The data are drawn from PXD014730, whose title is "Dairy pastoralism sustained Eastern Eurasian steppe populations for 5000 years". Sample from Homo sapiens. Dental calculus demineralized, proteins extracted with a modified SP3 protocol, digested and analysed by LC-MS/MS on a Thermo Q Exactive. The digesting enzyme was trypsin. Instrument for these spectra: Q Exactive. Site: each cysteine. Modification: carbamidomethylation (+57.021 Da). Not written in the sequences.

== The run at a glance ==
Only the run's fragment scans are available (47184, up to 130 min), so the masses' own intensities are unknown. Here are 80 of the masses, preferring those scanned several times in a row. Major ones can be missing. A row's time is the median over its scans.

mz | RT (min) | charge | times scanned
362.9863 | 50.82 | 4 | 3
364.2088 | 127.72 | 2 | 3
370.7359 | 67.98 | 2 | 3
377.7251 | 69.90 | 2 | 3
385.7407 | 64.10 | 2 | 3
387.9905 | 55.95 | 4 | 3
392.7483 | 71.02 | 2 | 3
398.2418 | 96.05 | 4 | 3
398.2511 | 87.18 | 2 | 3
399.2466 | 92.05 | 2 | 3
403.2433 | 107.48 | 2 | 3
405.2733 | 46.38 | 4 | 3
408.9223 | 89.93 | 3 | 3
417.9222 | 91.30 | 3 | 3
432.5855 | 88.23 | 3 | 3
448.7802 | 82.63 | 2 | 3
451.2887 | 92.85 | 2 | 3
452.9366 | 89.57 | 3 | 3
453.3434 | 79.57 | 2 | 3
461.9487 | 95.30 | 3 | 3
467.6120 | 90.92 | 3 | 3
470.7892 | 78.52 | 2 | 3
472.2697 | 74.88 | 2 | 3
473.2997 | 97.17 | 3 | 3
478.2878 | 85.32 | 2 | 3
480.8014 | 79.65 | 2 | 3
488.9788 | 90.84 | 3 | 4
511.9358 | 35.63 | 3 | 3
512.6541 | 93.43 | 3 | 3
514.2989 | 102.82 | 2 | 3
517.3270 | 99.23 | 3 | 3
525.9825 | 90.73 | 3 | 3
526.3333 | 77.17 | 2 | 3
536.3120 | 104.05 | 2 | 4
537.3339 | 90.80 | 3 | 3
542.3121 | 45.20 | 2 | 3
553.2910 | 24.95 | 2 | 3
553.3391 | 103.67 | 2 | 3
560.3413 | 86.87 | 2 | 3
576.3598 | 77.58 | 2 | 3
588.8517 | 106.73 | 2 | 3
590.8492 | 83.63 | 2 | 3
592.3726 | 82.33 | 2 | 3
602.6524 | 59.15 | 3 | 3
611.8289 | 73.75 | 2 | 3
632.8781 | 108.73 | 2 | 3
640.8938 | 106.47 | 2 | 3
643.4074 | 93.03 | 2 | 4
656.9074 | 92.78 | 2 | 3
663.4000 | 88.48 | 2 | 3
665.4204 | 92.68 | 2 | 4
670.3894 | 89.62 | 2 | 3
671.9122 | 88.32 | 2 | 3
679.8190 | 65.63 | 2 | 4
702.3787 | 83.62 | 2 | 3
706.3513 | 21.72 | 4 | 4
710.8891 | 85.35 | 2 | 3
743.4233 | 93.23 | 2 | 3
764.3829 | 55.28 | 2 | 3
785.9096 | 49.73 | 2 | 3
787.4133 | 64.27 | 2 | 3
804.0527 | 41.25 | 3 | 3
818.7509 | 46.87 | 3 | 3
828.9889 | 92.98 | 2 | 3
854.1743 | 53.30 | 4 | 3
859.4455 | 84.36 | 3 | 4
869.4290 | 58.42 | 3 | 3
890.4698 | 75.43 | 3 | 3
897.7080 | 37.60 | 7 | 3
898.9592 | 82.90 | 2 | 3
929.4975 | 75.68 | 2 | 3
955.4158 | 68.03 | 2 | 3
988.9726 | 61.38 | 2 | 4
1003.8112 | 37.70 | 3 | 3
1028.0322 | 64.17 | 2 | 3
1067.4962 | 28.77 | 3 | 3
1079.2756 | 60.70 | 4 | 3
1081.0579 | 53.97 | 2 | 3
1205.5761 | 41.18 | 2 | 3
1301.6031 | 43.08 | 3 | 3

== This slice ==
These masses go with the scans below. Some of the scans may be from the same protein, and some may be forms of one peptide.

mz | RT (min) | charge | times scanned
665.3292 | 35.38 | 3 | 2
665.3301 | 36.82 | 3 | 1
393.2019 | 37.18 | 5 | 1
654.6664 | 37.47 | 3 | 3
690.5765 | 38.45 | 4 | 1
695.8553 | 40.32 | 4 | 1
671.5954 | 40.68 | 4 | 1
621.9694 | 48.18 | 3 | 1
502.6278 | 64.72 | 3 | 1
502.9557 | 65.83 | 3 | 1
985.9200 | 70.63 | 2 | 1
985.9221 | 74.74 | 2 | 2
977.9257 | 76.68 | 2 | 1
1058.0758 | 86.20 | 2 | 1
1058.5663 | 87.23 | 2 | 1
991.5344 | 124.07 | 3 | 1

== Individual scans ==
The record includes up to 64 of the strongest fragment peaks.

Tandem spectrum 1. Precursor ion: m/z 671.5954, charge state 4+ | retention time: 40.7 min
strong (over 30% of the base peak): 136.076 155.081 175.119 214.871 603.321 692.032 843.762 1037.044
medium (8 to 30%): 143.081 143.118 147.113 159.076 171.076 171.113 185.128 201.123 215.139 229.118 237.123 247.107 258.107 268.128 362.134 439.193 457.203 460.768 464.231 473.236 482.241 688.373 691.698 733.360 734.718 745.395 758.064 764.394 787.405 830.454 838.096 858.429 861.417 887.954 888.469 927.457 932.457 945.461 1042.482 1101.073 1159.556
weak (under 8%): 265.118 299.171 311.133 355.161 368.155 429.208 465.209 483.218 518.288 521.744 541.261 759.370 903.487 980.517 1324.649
Putative peptide: GPP[+15.9949]GSAGAP[+15.9949]GKDGLNGLP[+15.9949]GP[+15.9949]IGPP[+15.9949]GPRGR (confidence 10%) or GPP[+15.9949]GSAGAP[+15.9949]GKDGLNGLP[+15.9949]GPIGP[+15.9949]P[+15.9949]GPRGR (confidence 10%) or GPP[+15.9949]GSAGAP[+15.9949]GKDGLNGLP[+15.9949]GPIGPP[+15.9949]GP[+15.9949]RGR (confidence 10%)
The site of the modification is ambiguous.
Peak annotations, assuming the first:
m/z 143.081: int(P[+15.9949]G-CO)
m/z 143.118: int(GL-CO)
m/z 155.081: b2
m/z 159.076: int(SA)
m/z 171.076: int(P[+15.9949]G)
m/z 171.113: int(GL)
m/z 175.119: y1
m/z 258.107: int(P[+15.9949]GS)
m/z 268.128: b3
m/z 299.171: int(P[+15.9949]GK)
m/z 355.161: int(PP[+15.9949]GS)
m/z 457.203: int(P[+15.9949]GSAGA)
m/z 465.209: b6-H2O
m/z 483.218: b6
m/z 518.288: y10²⁺
m/z 603.321: y12²⁺
m/z 688.373: y14²⁺
m/z 691.698: y21³⁺
m/z 692.032: y21³⁺ M+1
m/z 745.395: y15²⁺
m/z 758.064: y24³⁺
m/z 830.454: y17²⁺
m/z 843.762: y27³⁺
m/z 887.954: y18²⁺
m/z 980.517: y20²⁺
m/z 1037.044: y21²⁺
m/z 1101.073: y23²⁺

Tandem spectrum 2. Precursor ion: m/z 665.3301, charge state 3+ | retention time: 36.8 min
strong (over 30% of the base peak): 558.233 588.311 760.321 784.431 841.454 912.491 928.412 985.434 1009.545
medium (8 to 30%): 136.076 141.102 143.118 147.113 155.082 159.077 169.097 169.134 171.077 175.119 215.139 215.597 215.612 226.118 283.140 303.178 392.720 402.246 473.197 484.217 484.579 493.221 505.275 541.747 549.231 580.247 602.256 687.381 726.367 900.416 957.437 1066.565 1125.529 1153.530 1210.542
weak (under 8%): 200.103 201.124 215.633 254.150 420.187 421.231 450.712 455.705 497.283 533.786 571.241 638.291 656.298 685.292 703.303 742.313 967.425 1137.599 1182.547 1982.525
Putative peptide: unidentified

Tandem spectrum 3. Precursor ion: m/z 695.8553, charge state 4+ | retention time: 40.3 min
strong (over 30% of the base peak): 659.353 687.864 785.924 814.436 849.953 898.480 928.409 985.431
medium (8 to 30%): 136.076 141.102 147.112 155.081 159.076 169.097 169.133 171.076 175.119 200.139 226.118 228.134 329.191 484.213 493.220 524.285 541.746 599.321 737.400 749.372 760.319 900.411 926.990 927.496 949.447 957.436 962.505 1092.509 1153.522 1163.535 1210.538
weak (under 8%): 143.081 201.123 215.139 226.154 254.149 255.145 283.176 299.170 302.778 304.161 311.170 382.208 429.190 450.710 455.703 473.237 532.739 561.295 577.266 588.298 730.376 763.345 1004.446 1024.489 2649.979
Putative peptide: SGDRGETGPAGPAGPVGPVGARGPAGPQ[+0.9840]GPR (confidence 80%)
Peak annotations:
m/z 141.102: int(PA-CO)
m/z 155.081: int(GP)
m/z 159.076: int(TG)
m/z 169.097: int(PA)
m/z 175.119: y1
m/z 226.118: int(GPA)
m/z 228.134: int(VGA)
m/z 254.149: int(GPV)
m/z 255.145: y2-NH3
m/z 311.170: int(GPVG)
m/z 329.191: y3
m/z 429.190: b9²⁺
m/z 455.703: b10-H2O²⁺
m/z 484.213: b11-H2O²⁺
m/z 493.220: b11²⁺
m/z 524.285: y17³⁺
m/z 532.739: b12-H2O²⁺
m/z 541.746: b12²⁺
m/z 561.295: y12²⁺
m/z 577.266: b13²⁺
m/z 599.321: y20³⁺
m/z 659.353: y14²⁺
m/z 687.864: y15²⁺
m/z 737.400: y16²⁺
m/z 760.319: b8
m/z 785.924: y17²⁺
m/z 814.436: y18²⁺
m/z 849.953: y19²⁺
m/z 898.480: y20²⁺
m/z 900.411: a10
m/z 926.990: y21²⁺
m/z 927.496: y21²⁺ M+1
m/z 928.409: b10
m/z 957.436: a11
m/z 962.505: y22²⁺
m/z 985.431: b11
m/z 1153.522: b13
m/z 1210.538: b14

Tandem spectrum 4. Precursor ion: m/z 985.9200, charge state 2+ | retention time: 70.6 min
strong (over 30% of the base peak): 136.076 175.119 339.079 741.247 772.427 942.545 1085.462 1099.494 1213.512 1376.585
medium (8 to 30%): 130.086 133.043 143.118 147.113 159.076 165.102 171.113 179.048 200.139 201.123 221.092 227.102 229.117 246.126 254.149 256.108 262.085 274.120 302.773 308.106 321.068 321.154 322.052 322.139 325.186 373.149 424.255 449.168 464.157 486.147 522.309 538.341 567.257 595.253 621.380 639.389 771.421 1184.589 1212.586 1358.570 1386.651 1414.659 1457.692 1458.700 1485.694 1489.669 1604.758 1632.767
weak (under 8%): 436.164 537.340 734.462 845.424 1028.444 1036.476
Putative peptide: YGTCIYQGRLW[+15.9949]AFCC (confidence 90%)
Peak annotations:
m/z 133.043: immonium C(cam)
m/z 136.076: immonium Y
m/z 159.076: int(GT)
m/z 179.048: y1
m/z 221.092: b2
m/z 246.126: int(CI-CO)
m/z 262.085: int(TC)
m/z 274.120: int(CI)
m/z 308.106: int(FC)
m/z 321.068: y2-H2O
m/z 322.139: b3
m/z 339.079: y2
m/z 464.157: b4-H2O
m/z 486.147: y3
m/z 567.257: a5
m/z 595.253: b5
m/z 1028.444: y7
m/z 1085.462: y8
m/z 1099.494: b9
m/z 1184.589: a10
m/z 1212.586: b10
m/z 1213.512: y9
m/z 1376.585: y10
m/z 1386.651: a11
m/z 1414.659: b11
m/z 1457.692: a12
m/z 1458.700: a12 M+1
m/z 1485.694: b12
m/z 1489.669: y11
m/z 1604.758: a13
m/z 1632.767: b13

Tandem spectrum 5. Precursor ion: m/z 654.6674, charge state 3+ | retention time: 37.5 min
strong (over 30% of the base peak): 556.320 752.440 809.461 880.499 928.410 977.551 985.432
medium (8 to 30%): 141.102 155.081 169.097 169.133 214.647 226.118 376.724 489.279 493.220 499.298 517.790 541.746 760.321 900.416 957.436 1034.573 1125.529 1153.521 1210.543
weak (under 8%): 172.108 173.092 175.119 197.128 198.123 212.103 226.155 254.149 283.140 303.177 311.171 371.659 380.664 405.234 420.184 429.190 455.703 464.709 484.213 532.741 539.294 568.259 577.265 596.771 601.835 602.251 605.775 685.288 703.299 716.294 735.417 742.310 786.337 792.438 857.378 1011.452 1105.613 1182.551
Putative peptide: SGDRGETGPAGPAGPVGPVGAR (confidence 99%)
Peak annotations:
m/z 141.102: int(PA-CO)
m/z 155.081: int(GP)
m/z 169.097: int(PA)
m/z 169.133: int(PV-CO)
m/z 175.119: y1
m/z 197.128: int(PV)
m/z 226.118: int(GPA)
m/z 254.149: int(GPV)
m/z 283.140: int(GPAG)
m/z 303.177: y3
m/z 311.171: int(GPVG)
m/z 371.659: b8-H2O²⁺
m/z 376.724: y8²⁺
m/z 380.664: b8²⁺
m/z 405.234: y9²⁺
m/z 420.184: b9-H2O²⁺
m/z 429.190: b9²⁺
m/z 455.703: b10-H2O²⁺
m/z 464.709: b10²⁺
m/z 484.213: b11-H2O²⁺
m/z 489.279: y11²⁺
m/z 493.220: b11²⁺
m/z 499.298: y5
m/z 517.790: y12²⁺
m/z 532.741: b12-H2O²⁺
m/z 539.294: y6-NH3
m/z 541.746: b12²⁺
m/z 556.320: y6
m/z 568.259: b13-H2O²⁺
m/z 577.265: b13²⁺
m/z 596.771: b14-H2O²⁺
m/z 601.835: y14²⁺
m/z 602.251: b6
m/z 605.775: b14²⁺
m/z 685.288: b7-H2O
m/z 703.299: b7
m/z 735.417: y8-NH3
m/z 742.310: b8-H2O
m/z 752.440: y8
m/z 760.321: b8
m/z 792.438: y9-NH3
m/z 809.461: y9
m/z 857.378: b9
m/z 880.499: y10
m/z 900.416: a10
m/z 928.410: b10
m/z 957.436: a11
m/z 977.551: y11
m/z 985.432: b11
m/z 1034.573: y12
m/z 1105.613: y13
m/z 1125.529: a13
m/z 1153.521: b13
m/z 1182.551: a14
m/z 1210.543: b14

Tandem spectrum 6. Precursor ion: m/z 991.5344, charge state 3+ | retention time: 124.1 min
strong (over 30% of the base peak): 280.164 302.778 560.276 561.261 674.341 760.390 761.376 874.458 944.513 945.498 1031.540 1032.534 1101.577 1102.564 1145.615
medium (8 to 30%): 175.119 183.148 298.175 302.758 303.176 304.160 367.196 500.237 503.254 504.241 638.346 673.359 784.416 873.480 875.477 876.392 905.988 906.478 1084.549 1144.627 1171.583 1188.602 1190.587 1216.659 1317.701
Putative peptide: SSTSPTTNVLLSPLSVATALSALSLGAEQ[+0.9840]R (confidence 85%)
Peak annotations:
m/z 175.119: y1
m/z 280.164: int(LSP-H2O)
m/z 298.175: int(LSP)
m/z 304.160: y2
m/z 504.241: y4
m/z 674.341: y6
m/z 761.376: y7
m/z 874.458: y8
m/z 945.498: y9
m/z 1032.534: y10
m/z 1084.549: b11-NH3
m/z 1101.577: b11
m/z 1145.615: y11
m/z 1171.583: b12-NH3
m/z 1188.602: b12
m/z 1216.659: y12
m/z 1317.701: y13

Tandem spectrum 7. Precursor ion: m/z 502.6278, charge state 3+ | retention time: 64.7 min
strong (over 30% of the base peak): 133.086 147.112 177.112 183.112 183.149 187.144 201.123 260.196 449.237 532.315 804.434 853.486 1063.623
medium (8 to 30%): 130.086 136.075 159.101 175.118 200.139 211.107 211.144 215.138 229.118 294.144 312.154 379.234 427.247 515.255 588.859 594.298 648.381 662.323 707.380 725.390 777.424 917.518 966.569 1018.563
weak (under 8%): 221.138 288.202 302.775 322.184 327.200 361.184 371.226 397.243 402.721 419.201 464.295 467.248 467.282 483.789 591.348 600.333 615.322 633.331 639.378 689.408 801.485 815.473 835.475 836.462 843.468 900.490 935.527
Putative peptide: EVTLPLPRPQDLK (confidence 99%)
Peak annotations:
m/z 130.086: y1-NH3
m/z 147.112: y1
m/z 201.123: a2
m/z 211.107: b2-H2O
m/z 229.118: b2
m/z 260.196: y2
m/z 312.154: b3-H2O
m/z 427.247: y7²⁺
m/z 464.295: int(PLPR)
m/z 483.789: y8²⁺
m/z 532.315: y9²⁺
m/z 588.859: y10²⁺
m/z 594.298: int(PRPQD)
m/z 600.333: y5
m/z 615.322: b11-NH3²⁺
m/z 639.378: y11²⁺
m/z 689.408: int(PLPRPQ)
m/z 707.380: int(PRPQDL)
m/z 835.475: y7-H2O
m/z 836.462: y7-NH3
m/z 853.486: y7
m/z 966.569: y8
m/z 1063.623: y9

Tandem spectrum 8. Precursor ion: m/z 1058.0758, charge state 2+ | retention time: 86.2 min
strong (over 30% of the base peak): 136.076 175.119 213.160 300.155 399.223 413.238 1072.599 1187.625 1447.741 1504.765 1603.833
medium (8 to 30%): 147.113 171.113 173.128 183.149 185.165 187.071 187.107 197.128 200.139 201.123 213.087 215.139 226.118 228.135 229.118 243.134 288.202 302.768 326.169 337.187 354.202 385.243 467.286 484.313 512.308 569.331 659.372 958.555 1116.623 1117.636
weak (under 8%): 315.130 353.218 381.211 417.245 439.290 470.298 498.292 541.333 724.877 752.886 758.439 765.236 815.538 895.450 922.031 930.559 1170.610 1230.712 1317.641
Putative peptide: LGELVVGPYDNTVVLEELR (confidence 99%)
Peak annotations:
m/z 136.076: immonium Y
m/z 171.113: b2
m/z 173.128: int(TV-CO)
m/z 175.119: y1
m/z 185.165: int(LV-CO)
m/z 187.071: int(GE)
m/z 201.123: int(TV)
m/z 213.160: int(LV)
m/z 215.139: int(EL-CO)
m/z 243.134: int(EL)
m/z 288.202: y2
m/z 300.155: b3
m/z 353.218: int(VVGP)
m/z 385.243: a4
m/z 399.223: int(GELV)
m/z 413.238: b4
m/z 417.245: y3
m/z 484.313: a5
m/z 512.308: b5
m/z 659.372: y5
m/z 752.886: y13²⁺
m/z 758.439: y6
m/z 958.555: y8
m/z 1072.599: y9
m/z 1187.625: y10
m/z 1447.741: y12
m/z 1504.765: y13
m/z 1603.833: y14

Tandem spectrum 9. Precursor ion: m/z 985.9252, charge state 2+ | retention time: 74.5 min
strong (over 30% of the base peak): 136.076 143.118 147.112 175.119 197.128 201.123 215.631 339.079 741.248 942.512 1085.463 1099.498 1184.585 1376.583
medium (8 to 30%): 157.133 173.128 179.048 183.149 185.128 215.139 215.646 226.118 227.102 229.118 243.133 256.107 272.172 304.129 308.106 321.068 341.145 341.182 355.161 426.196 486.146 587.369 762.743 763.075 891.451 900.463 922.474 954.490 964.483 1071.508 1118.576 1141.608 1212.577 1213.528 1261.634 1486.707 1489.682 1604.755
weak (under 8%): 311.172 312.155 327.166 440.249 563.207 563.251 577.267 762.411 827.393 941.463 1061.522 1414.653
The same precursor as scan 4, but 4 min later. Shared peaks include that scan's b11, y1, y2, y3, y8, y9, y10 and y11.
Putative peptide: YGTCIYQGRLW[+15.9949]AFCC (confidence 90%)
Peak annotations:
m/z 136.076: immonium Y
m/z 179.048: y1
m/z 304.129: b3-H2O
m/z 321.068: y2-H2O
m/z 339.079: y2
m/z 486.146: y3
m/z 1071.508: a9
m/z 1085.463: y8
m/z 1099.498: b9
m/z 1184.585: a10
m/z 1212.577: b10
m/z 1213.528: y9
m/z 1376.583: y10
m/z 1414.653: b11
m/z 1489.682: y11

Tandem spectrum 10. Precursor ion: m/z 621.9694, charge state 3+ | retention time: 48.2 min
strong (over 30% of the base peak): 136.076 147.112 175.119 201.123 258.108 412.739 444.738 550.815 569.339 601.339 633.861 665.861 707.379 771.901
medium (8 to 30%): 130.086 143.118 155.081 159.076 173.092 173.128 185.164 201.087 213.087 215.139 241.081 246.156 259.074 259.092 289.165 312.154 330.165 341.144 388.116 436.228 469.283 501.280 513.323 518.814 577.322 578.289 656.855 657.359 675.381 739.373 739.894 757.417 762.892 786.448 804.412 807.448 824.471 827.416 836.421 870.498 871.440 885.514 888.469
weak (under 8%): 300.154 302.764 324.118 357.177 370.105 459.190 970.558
Putative peptide: unassigned

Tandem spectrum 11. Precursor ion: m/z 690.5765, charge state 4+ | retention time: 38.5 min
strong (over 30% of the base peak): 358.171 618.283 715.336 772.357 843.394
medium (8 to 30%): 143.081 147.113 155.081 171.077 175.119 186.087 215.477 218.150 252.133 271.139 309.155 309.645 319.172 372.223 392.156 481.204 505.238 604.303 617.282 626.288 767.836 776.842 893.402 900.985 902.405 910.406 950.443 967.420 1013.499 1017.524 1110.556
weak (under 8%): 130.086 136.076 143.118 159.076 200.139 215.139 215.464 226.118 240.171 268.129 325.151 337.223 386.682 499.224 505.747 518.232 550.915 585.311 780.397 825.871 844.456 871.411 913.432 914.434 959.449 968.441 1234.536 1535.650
Putative peptide: QGPSGASGERGPP[+15.9949]GPM[+15.9949]GPPGLAGPP[+15.9949]GESGR (confidence 25%) or QGPSGASGERGPP[+15.9949]GP[+15.9949]MGPPGLAGPP[+15.9949]GESGR (confidence 10%)
The site of the modification is ambiguous.
Peak annotations, assuming the first:
m/z 143.081: int(P[+15.9949]G-CO)
m/z 155.081: int(GP)
m/z 159.076: int(AS)
m/z 171.077: int(P[+15.9949]G)
m/z 175.119: y1
m/z 186.087: b2
m/z 226.118: int(AGP)
m/z 252.133: int(GPP)
m/z 268.129: int(GPP[+15.9949])
m/z 309.155: int(GPPG)
m/z 309.645: y6²⁺
m/z 319.172: y3
m/z 325.151: int(GPP[+15.9949]G)
m/z 358.171: y7²⁺
m/z 386.682: y8²⁺
m/z 481.204: b6-NH3
m/z 505.238: y5
m/z 604.303: y13²⁺
m/z 617.282: b14-H2O²⁺
m/z 618.283: y6
m/z 626.288: b14²⁺
m/z 715.336: y7
m/z 767.836: b17-H2O²⁺
m/z 772.357: y8
m/z 776.842: b17²⁺
m/z 843.394: y9
m/z 893.402: b20-H2O²⁺
m/z 902.405: b20²⁺
m/z 910.406: b10-NH3
m/z 950.443: b21-NH3²⁺
m/z 967.420: b11-NH3
m/z 1013.499: y11
m/z 1110.556: y12
m/z 1234.536: b14-NH3
m/z 1535.650: b17-NH3

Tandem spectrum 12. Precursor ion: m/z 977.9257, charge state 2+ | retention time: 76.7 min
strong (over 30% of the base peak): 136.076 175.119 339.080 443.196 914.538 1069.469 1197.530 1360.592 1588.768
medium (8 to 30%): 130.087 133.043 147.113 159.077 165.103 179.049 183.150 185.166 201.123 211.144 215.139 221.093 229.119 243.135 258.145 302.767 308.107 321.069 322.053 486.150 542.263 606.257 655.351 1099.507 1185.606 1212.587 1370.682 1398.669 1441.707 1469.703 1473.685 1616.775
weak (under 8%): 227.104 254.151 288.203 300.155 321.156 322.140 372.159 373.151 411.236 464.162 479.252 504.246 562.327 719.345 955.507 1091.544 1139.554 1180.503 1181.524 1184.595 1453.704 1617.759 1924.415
Compared with scan 4, the neutral mass is about 15.99 Da lighter. Recurring here: that scan's b2, b3, b9, b10, y1, y2 and y3. Shifted by that mass: that scan's b11 to 1398.669, b12 to 1469.703, b13 to 1616.775, y8 to 1069.469, y9 to 1197.530.
Putative peptide: YGTCIYQGRLWAFCC (confidence 99%)
Peak annotations:
m/z 133.043: immonium C(cam)
m/z 136.076: immonium Y
m/z 159.077: int(GT)
m/z 179.049: y1
m/z 221.093: b2
m/z 308.107: int(FC)
m/z 321.069: y2-H2O
m/z 322.140: b3
m/z 339.080: y2
m/z 464.162: b4-H2O
m/z 486.150: y3
m/z 1069.469: y8
m/z 1099.507: b9
m/z 1180.503: y9-NH3
m/z 1184.595: a10
m/z 1197.530: y9
m/z 1212.587: b10
m/z 1360.592: y10
m/z 1398.669: b11
m/z 1441.707: a12
m/z 1469.703: b12
m/z 1473.685: y11
m/z 1588.768: a13
m/z 1616.775: b13

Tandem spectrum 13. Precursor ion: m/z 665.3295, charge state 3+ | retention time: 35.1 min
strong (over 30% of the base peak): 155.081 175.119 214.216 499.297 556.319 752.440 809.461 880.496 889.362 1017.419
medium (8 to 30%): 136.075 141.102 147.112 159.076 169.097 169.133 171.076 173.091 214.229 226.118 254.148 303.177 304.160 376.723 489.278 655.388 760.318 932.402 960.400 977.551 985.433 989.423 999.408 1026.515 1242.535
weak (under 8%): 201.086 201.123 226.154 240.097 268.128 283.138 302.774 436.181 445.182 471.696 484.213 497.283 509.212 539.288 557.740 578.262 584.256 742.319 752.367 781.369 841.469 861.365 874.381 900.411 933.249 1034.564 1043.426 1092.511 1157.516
Putative peptide: unknown

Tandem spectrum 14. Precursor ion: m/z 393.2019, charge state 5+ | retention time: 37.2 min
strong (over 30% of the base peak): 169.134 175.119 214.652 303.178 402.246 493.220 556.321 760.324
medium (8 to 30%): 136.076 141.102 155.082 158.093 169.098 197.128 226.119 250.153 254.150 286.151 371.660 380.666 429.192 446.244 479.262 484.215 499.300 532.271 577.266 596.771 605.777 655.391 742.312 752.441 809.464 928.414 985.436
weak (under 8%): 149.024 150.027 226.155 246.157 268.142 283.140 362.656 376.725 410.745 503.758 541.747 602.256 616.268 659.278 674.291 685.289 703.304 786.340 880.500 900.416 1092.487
The same neutral mass as scan 5, at another charge and at about the same time. Shared peaks include that scan's y1, y3, y5, y6, y8, y8²⁺, y9 and y10.
Putative peptide: SGDRGETGPAGPAGPVGPVGAR (confidence 99%)
Peak annotations:
m/z 141.102: int(PA-CO)
m/z 155.082: int(GP)
m/z 158.093: y1-NH3
m/z 169.098: int(PA)
m/z 169.134: int(PV-CO)
m/z 175.119: y1
m/z 197.128: int(PV)
m/z 226.119: int(GPA)
m/z 246.157: y2
m/z 250.153: y5²⁺
m/z 254.150: int(GPV)
m/z 283.140: int(GPAG)
m/z 286.151: y3-NH3
m/z 303.178: y3
m/z 371.660: b8-H2O²⁺
m/z 376.725: y8²⁺
m/z 380.666: b8²⁺
m/z 402.246: y4
m/z 429.192: b9²⁺
m/z 479.262: int(PAGPVG)
m/z 484.215: b11-H2O²⁺
m/z 493.220: b11²⁺
m/z 499.300: y5
m/z 541.747: b12²⁺
m/z 556.321: y6
m/z 577.266: b13²⁺
m/z 596.771: b14-H2O²⁺
m/z 602.256: b6
m/z 605.777: b14²⁺
m/z 655.391: y7
m/z 685.289: b7-H2O
m/z 703.304: b7
m/z 742.312: b8-H2O
m/z 752.441: y8
m/z 760.324: b8
m/z 809.464: y9
m/z 880.500: y10
m/z 900.416: a10
m/z 928.414: b10
m/z 985.436: b11

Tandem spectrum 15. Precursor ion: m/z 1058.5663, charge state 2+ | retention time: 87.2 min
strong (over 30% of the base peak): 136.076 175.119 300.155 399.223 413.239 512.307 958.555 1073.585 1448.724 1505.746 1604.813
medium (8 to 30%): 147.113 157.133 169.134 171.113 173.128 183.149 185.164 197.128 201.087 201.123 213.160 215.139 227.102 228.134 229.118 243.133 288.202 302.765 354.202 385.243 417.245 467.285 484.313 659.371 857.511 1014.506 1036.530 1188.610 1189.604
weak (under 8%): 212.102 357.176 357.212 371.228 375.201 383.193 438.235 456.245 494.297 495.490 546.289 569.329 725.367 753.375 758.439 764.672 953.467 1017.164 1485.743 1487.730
Against scan 8, the neutral mass is about 0.98 Da heavier. Recurring here: that scan's b4, b5, y1, y2, y3, y5, y6 and y8. Moved by the same mass, divided by the ion's charge: scan 8's y9 to 1073.585, y10 to 1188.610, y12 to 1448.724, y13 to 1505.746, y13²⁺ to 753.375.
Putative peptide: LGELVVGPYDN[+0.9840]TVVLEELR (confidence 99%)
Peak annotations:
m/z 136.076: immonium Y
m/z 171.113: b2
m/z 173.128: int(TV-CO)
m/z 175.119: y1
m/z 185.164: int(LV-CO)
m/z 201.123: int(TV)
m/z 213.160: int(LV)
m/z 215.139: int(EL-CO)
m/z 243.133: int(EL)
m/z 288.202: y2
m/z 300.155: b3
m/z 385.243: a4
m/z 399.223: int(GELV)
m/z 413.239: b4
m/z 417.245: y3
m/z 484.313: a5
m/z 494.297: b5-H2O
m/z 512.307: b5
m/z 546.289: y4
m/z 659.371: y5
m/z 753.375: y13²⁺
m/z 758.439: y6
m/z 857.511: y7
m/z 958.555: y8
m/z 1073.585: y9
m/z 1188.610: y10
m/z 1448.724: y12
m/z 1487.730: y13-H2O
m/z 1505.746: y13
m/z 1604.813: y14

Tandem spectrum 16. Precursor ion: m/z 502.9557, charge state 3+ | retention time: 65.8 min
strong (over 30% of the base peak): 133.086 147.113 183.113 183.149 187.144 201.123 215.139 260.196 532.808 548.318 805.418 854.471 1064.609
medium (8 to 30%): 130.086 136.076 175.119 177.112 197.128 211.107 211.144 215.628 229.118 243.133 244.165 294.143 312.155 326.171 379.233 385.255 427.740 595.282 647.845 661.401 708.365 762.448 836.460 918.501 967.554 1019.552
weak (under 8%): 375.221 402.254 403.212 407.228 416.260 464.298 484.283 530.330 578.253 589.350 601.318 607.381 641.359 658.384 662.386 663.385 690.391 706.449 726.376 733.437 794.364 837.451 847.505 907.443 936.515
Compared with scan 7, this peptide measures about 0.98 Da heavier. Shared peaks include that scan's b2, y1 and y2. Shifted by that mass, divided by the ion's charge: scan 7's y5 to 601.318, y7 to 854.471, y7²⁺ to 427.740, y8 to 967.554, y8²⁺ to 484.283.
Putative peptide: EVTLPLPRPQ[+0.9840]DLK (confidence 95%)
Peak annotations:
m/z 130.086: y1-NH3
m/z 147.113: y1
m/z 183.149: int(LP-CO)
m/z 187.144: int(TL-CO)
m/z 197.128: int(TL-H2O)
m/z 201.123: a2
m/z 211.107: b2-H2O
m/z 211.144: int(LP)
m/z 215.139: int(TL)
m/z 229.118: b2
m/z 260.196: y2
m/z 312.155: b3-H2O
m/z 375.221: y3
m/z 427.740: y7²⁺
m/z 464.298: int(PLPR)
m/z 484.283: y8²⁺
m/z 532.808: y9²⁺
m/z 589.350: y10²⁺
m/z 595.282: int(PRPQ[+0.9840]D)
m/z 601.318: y5
m/z 690.391: int(PLPRPQ[+0.9840])
m/z 708.365: int(PRPQ[+0.9840]DL)
m/z 836.460: y7-H2O
m/z 837.451: y7-NH3
m/z 854.471: y7
m/z 967.554: y8
m/z 1064.609: y9

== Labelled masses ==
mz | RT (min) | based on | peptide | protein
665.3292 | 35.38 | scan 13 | unknown | -
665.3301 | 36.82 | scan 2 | unknown | -
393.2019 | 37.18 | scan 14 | SGDRGETGPAGPAGPVGPVGAR | COL1A1
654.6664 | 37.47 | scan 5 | SGDRGETGPAGPAGPVGPVGAR | COL1A1
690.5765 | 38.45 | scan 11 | QGPSGASGERGPP[+15.9949]GPM[+15.9949]GPPGLAGPP[+15.9949]GESGR (only a guess) | COL1A1, if the peptide is right
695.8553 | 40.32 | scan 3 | SGDRGETGPAGPAGPVGPVGARGPAGPQ[+0.9840]GPR (uncertain) | COL1A1, if the peptide is right
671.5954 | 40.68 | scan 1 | GPP[+15.9949]GSAGAP[+15.9949]GKDGLNGLP[+15.9949]GP[+15.9949]IGPP[+15.9949]GPRGR (only a guess) | COL1A1, if the peptide is right
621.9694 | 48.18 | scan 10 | unknown | -
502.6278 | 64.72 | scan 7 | EVTLPLPRPQDLK | COL12A1
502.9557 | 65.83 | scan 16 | EVTLPLPRPQ[+0.9840]DLK | COL12A1
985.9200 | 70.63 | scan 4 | YGTCIYQGRLW[+15.9949]AFCC | DEFA3 (or a close relative)
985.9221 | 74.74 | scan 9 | YGTCIYQGRLW[+15.9949]AFCC | DEFA3 (or a close relative)
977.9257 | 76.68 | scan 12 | YGTCIYQGRLWAFCC | DEFA3 (or a close relative)
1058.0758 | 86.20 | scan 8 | LGELVVGPYDNTVVLEELR | COL12A1
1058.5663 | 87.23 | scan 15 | LGELVVGPYDN[+0.9840]TVVLEELR | COL12A1
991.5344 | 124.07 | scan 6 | SSTSPTTNVLLSPLSVATALSALSLGAEQ[+0.9840]R | SERPINF1

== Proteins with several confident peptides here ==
- Scans 7, 8, 15 and 16: 2 peptides of Collagen alpha-1(XII) chain (COL12A1, Q99715). These scans cover residues 1130-1148 and 1561-1573 of its 3063 residues.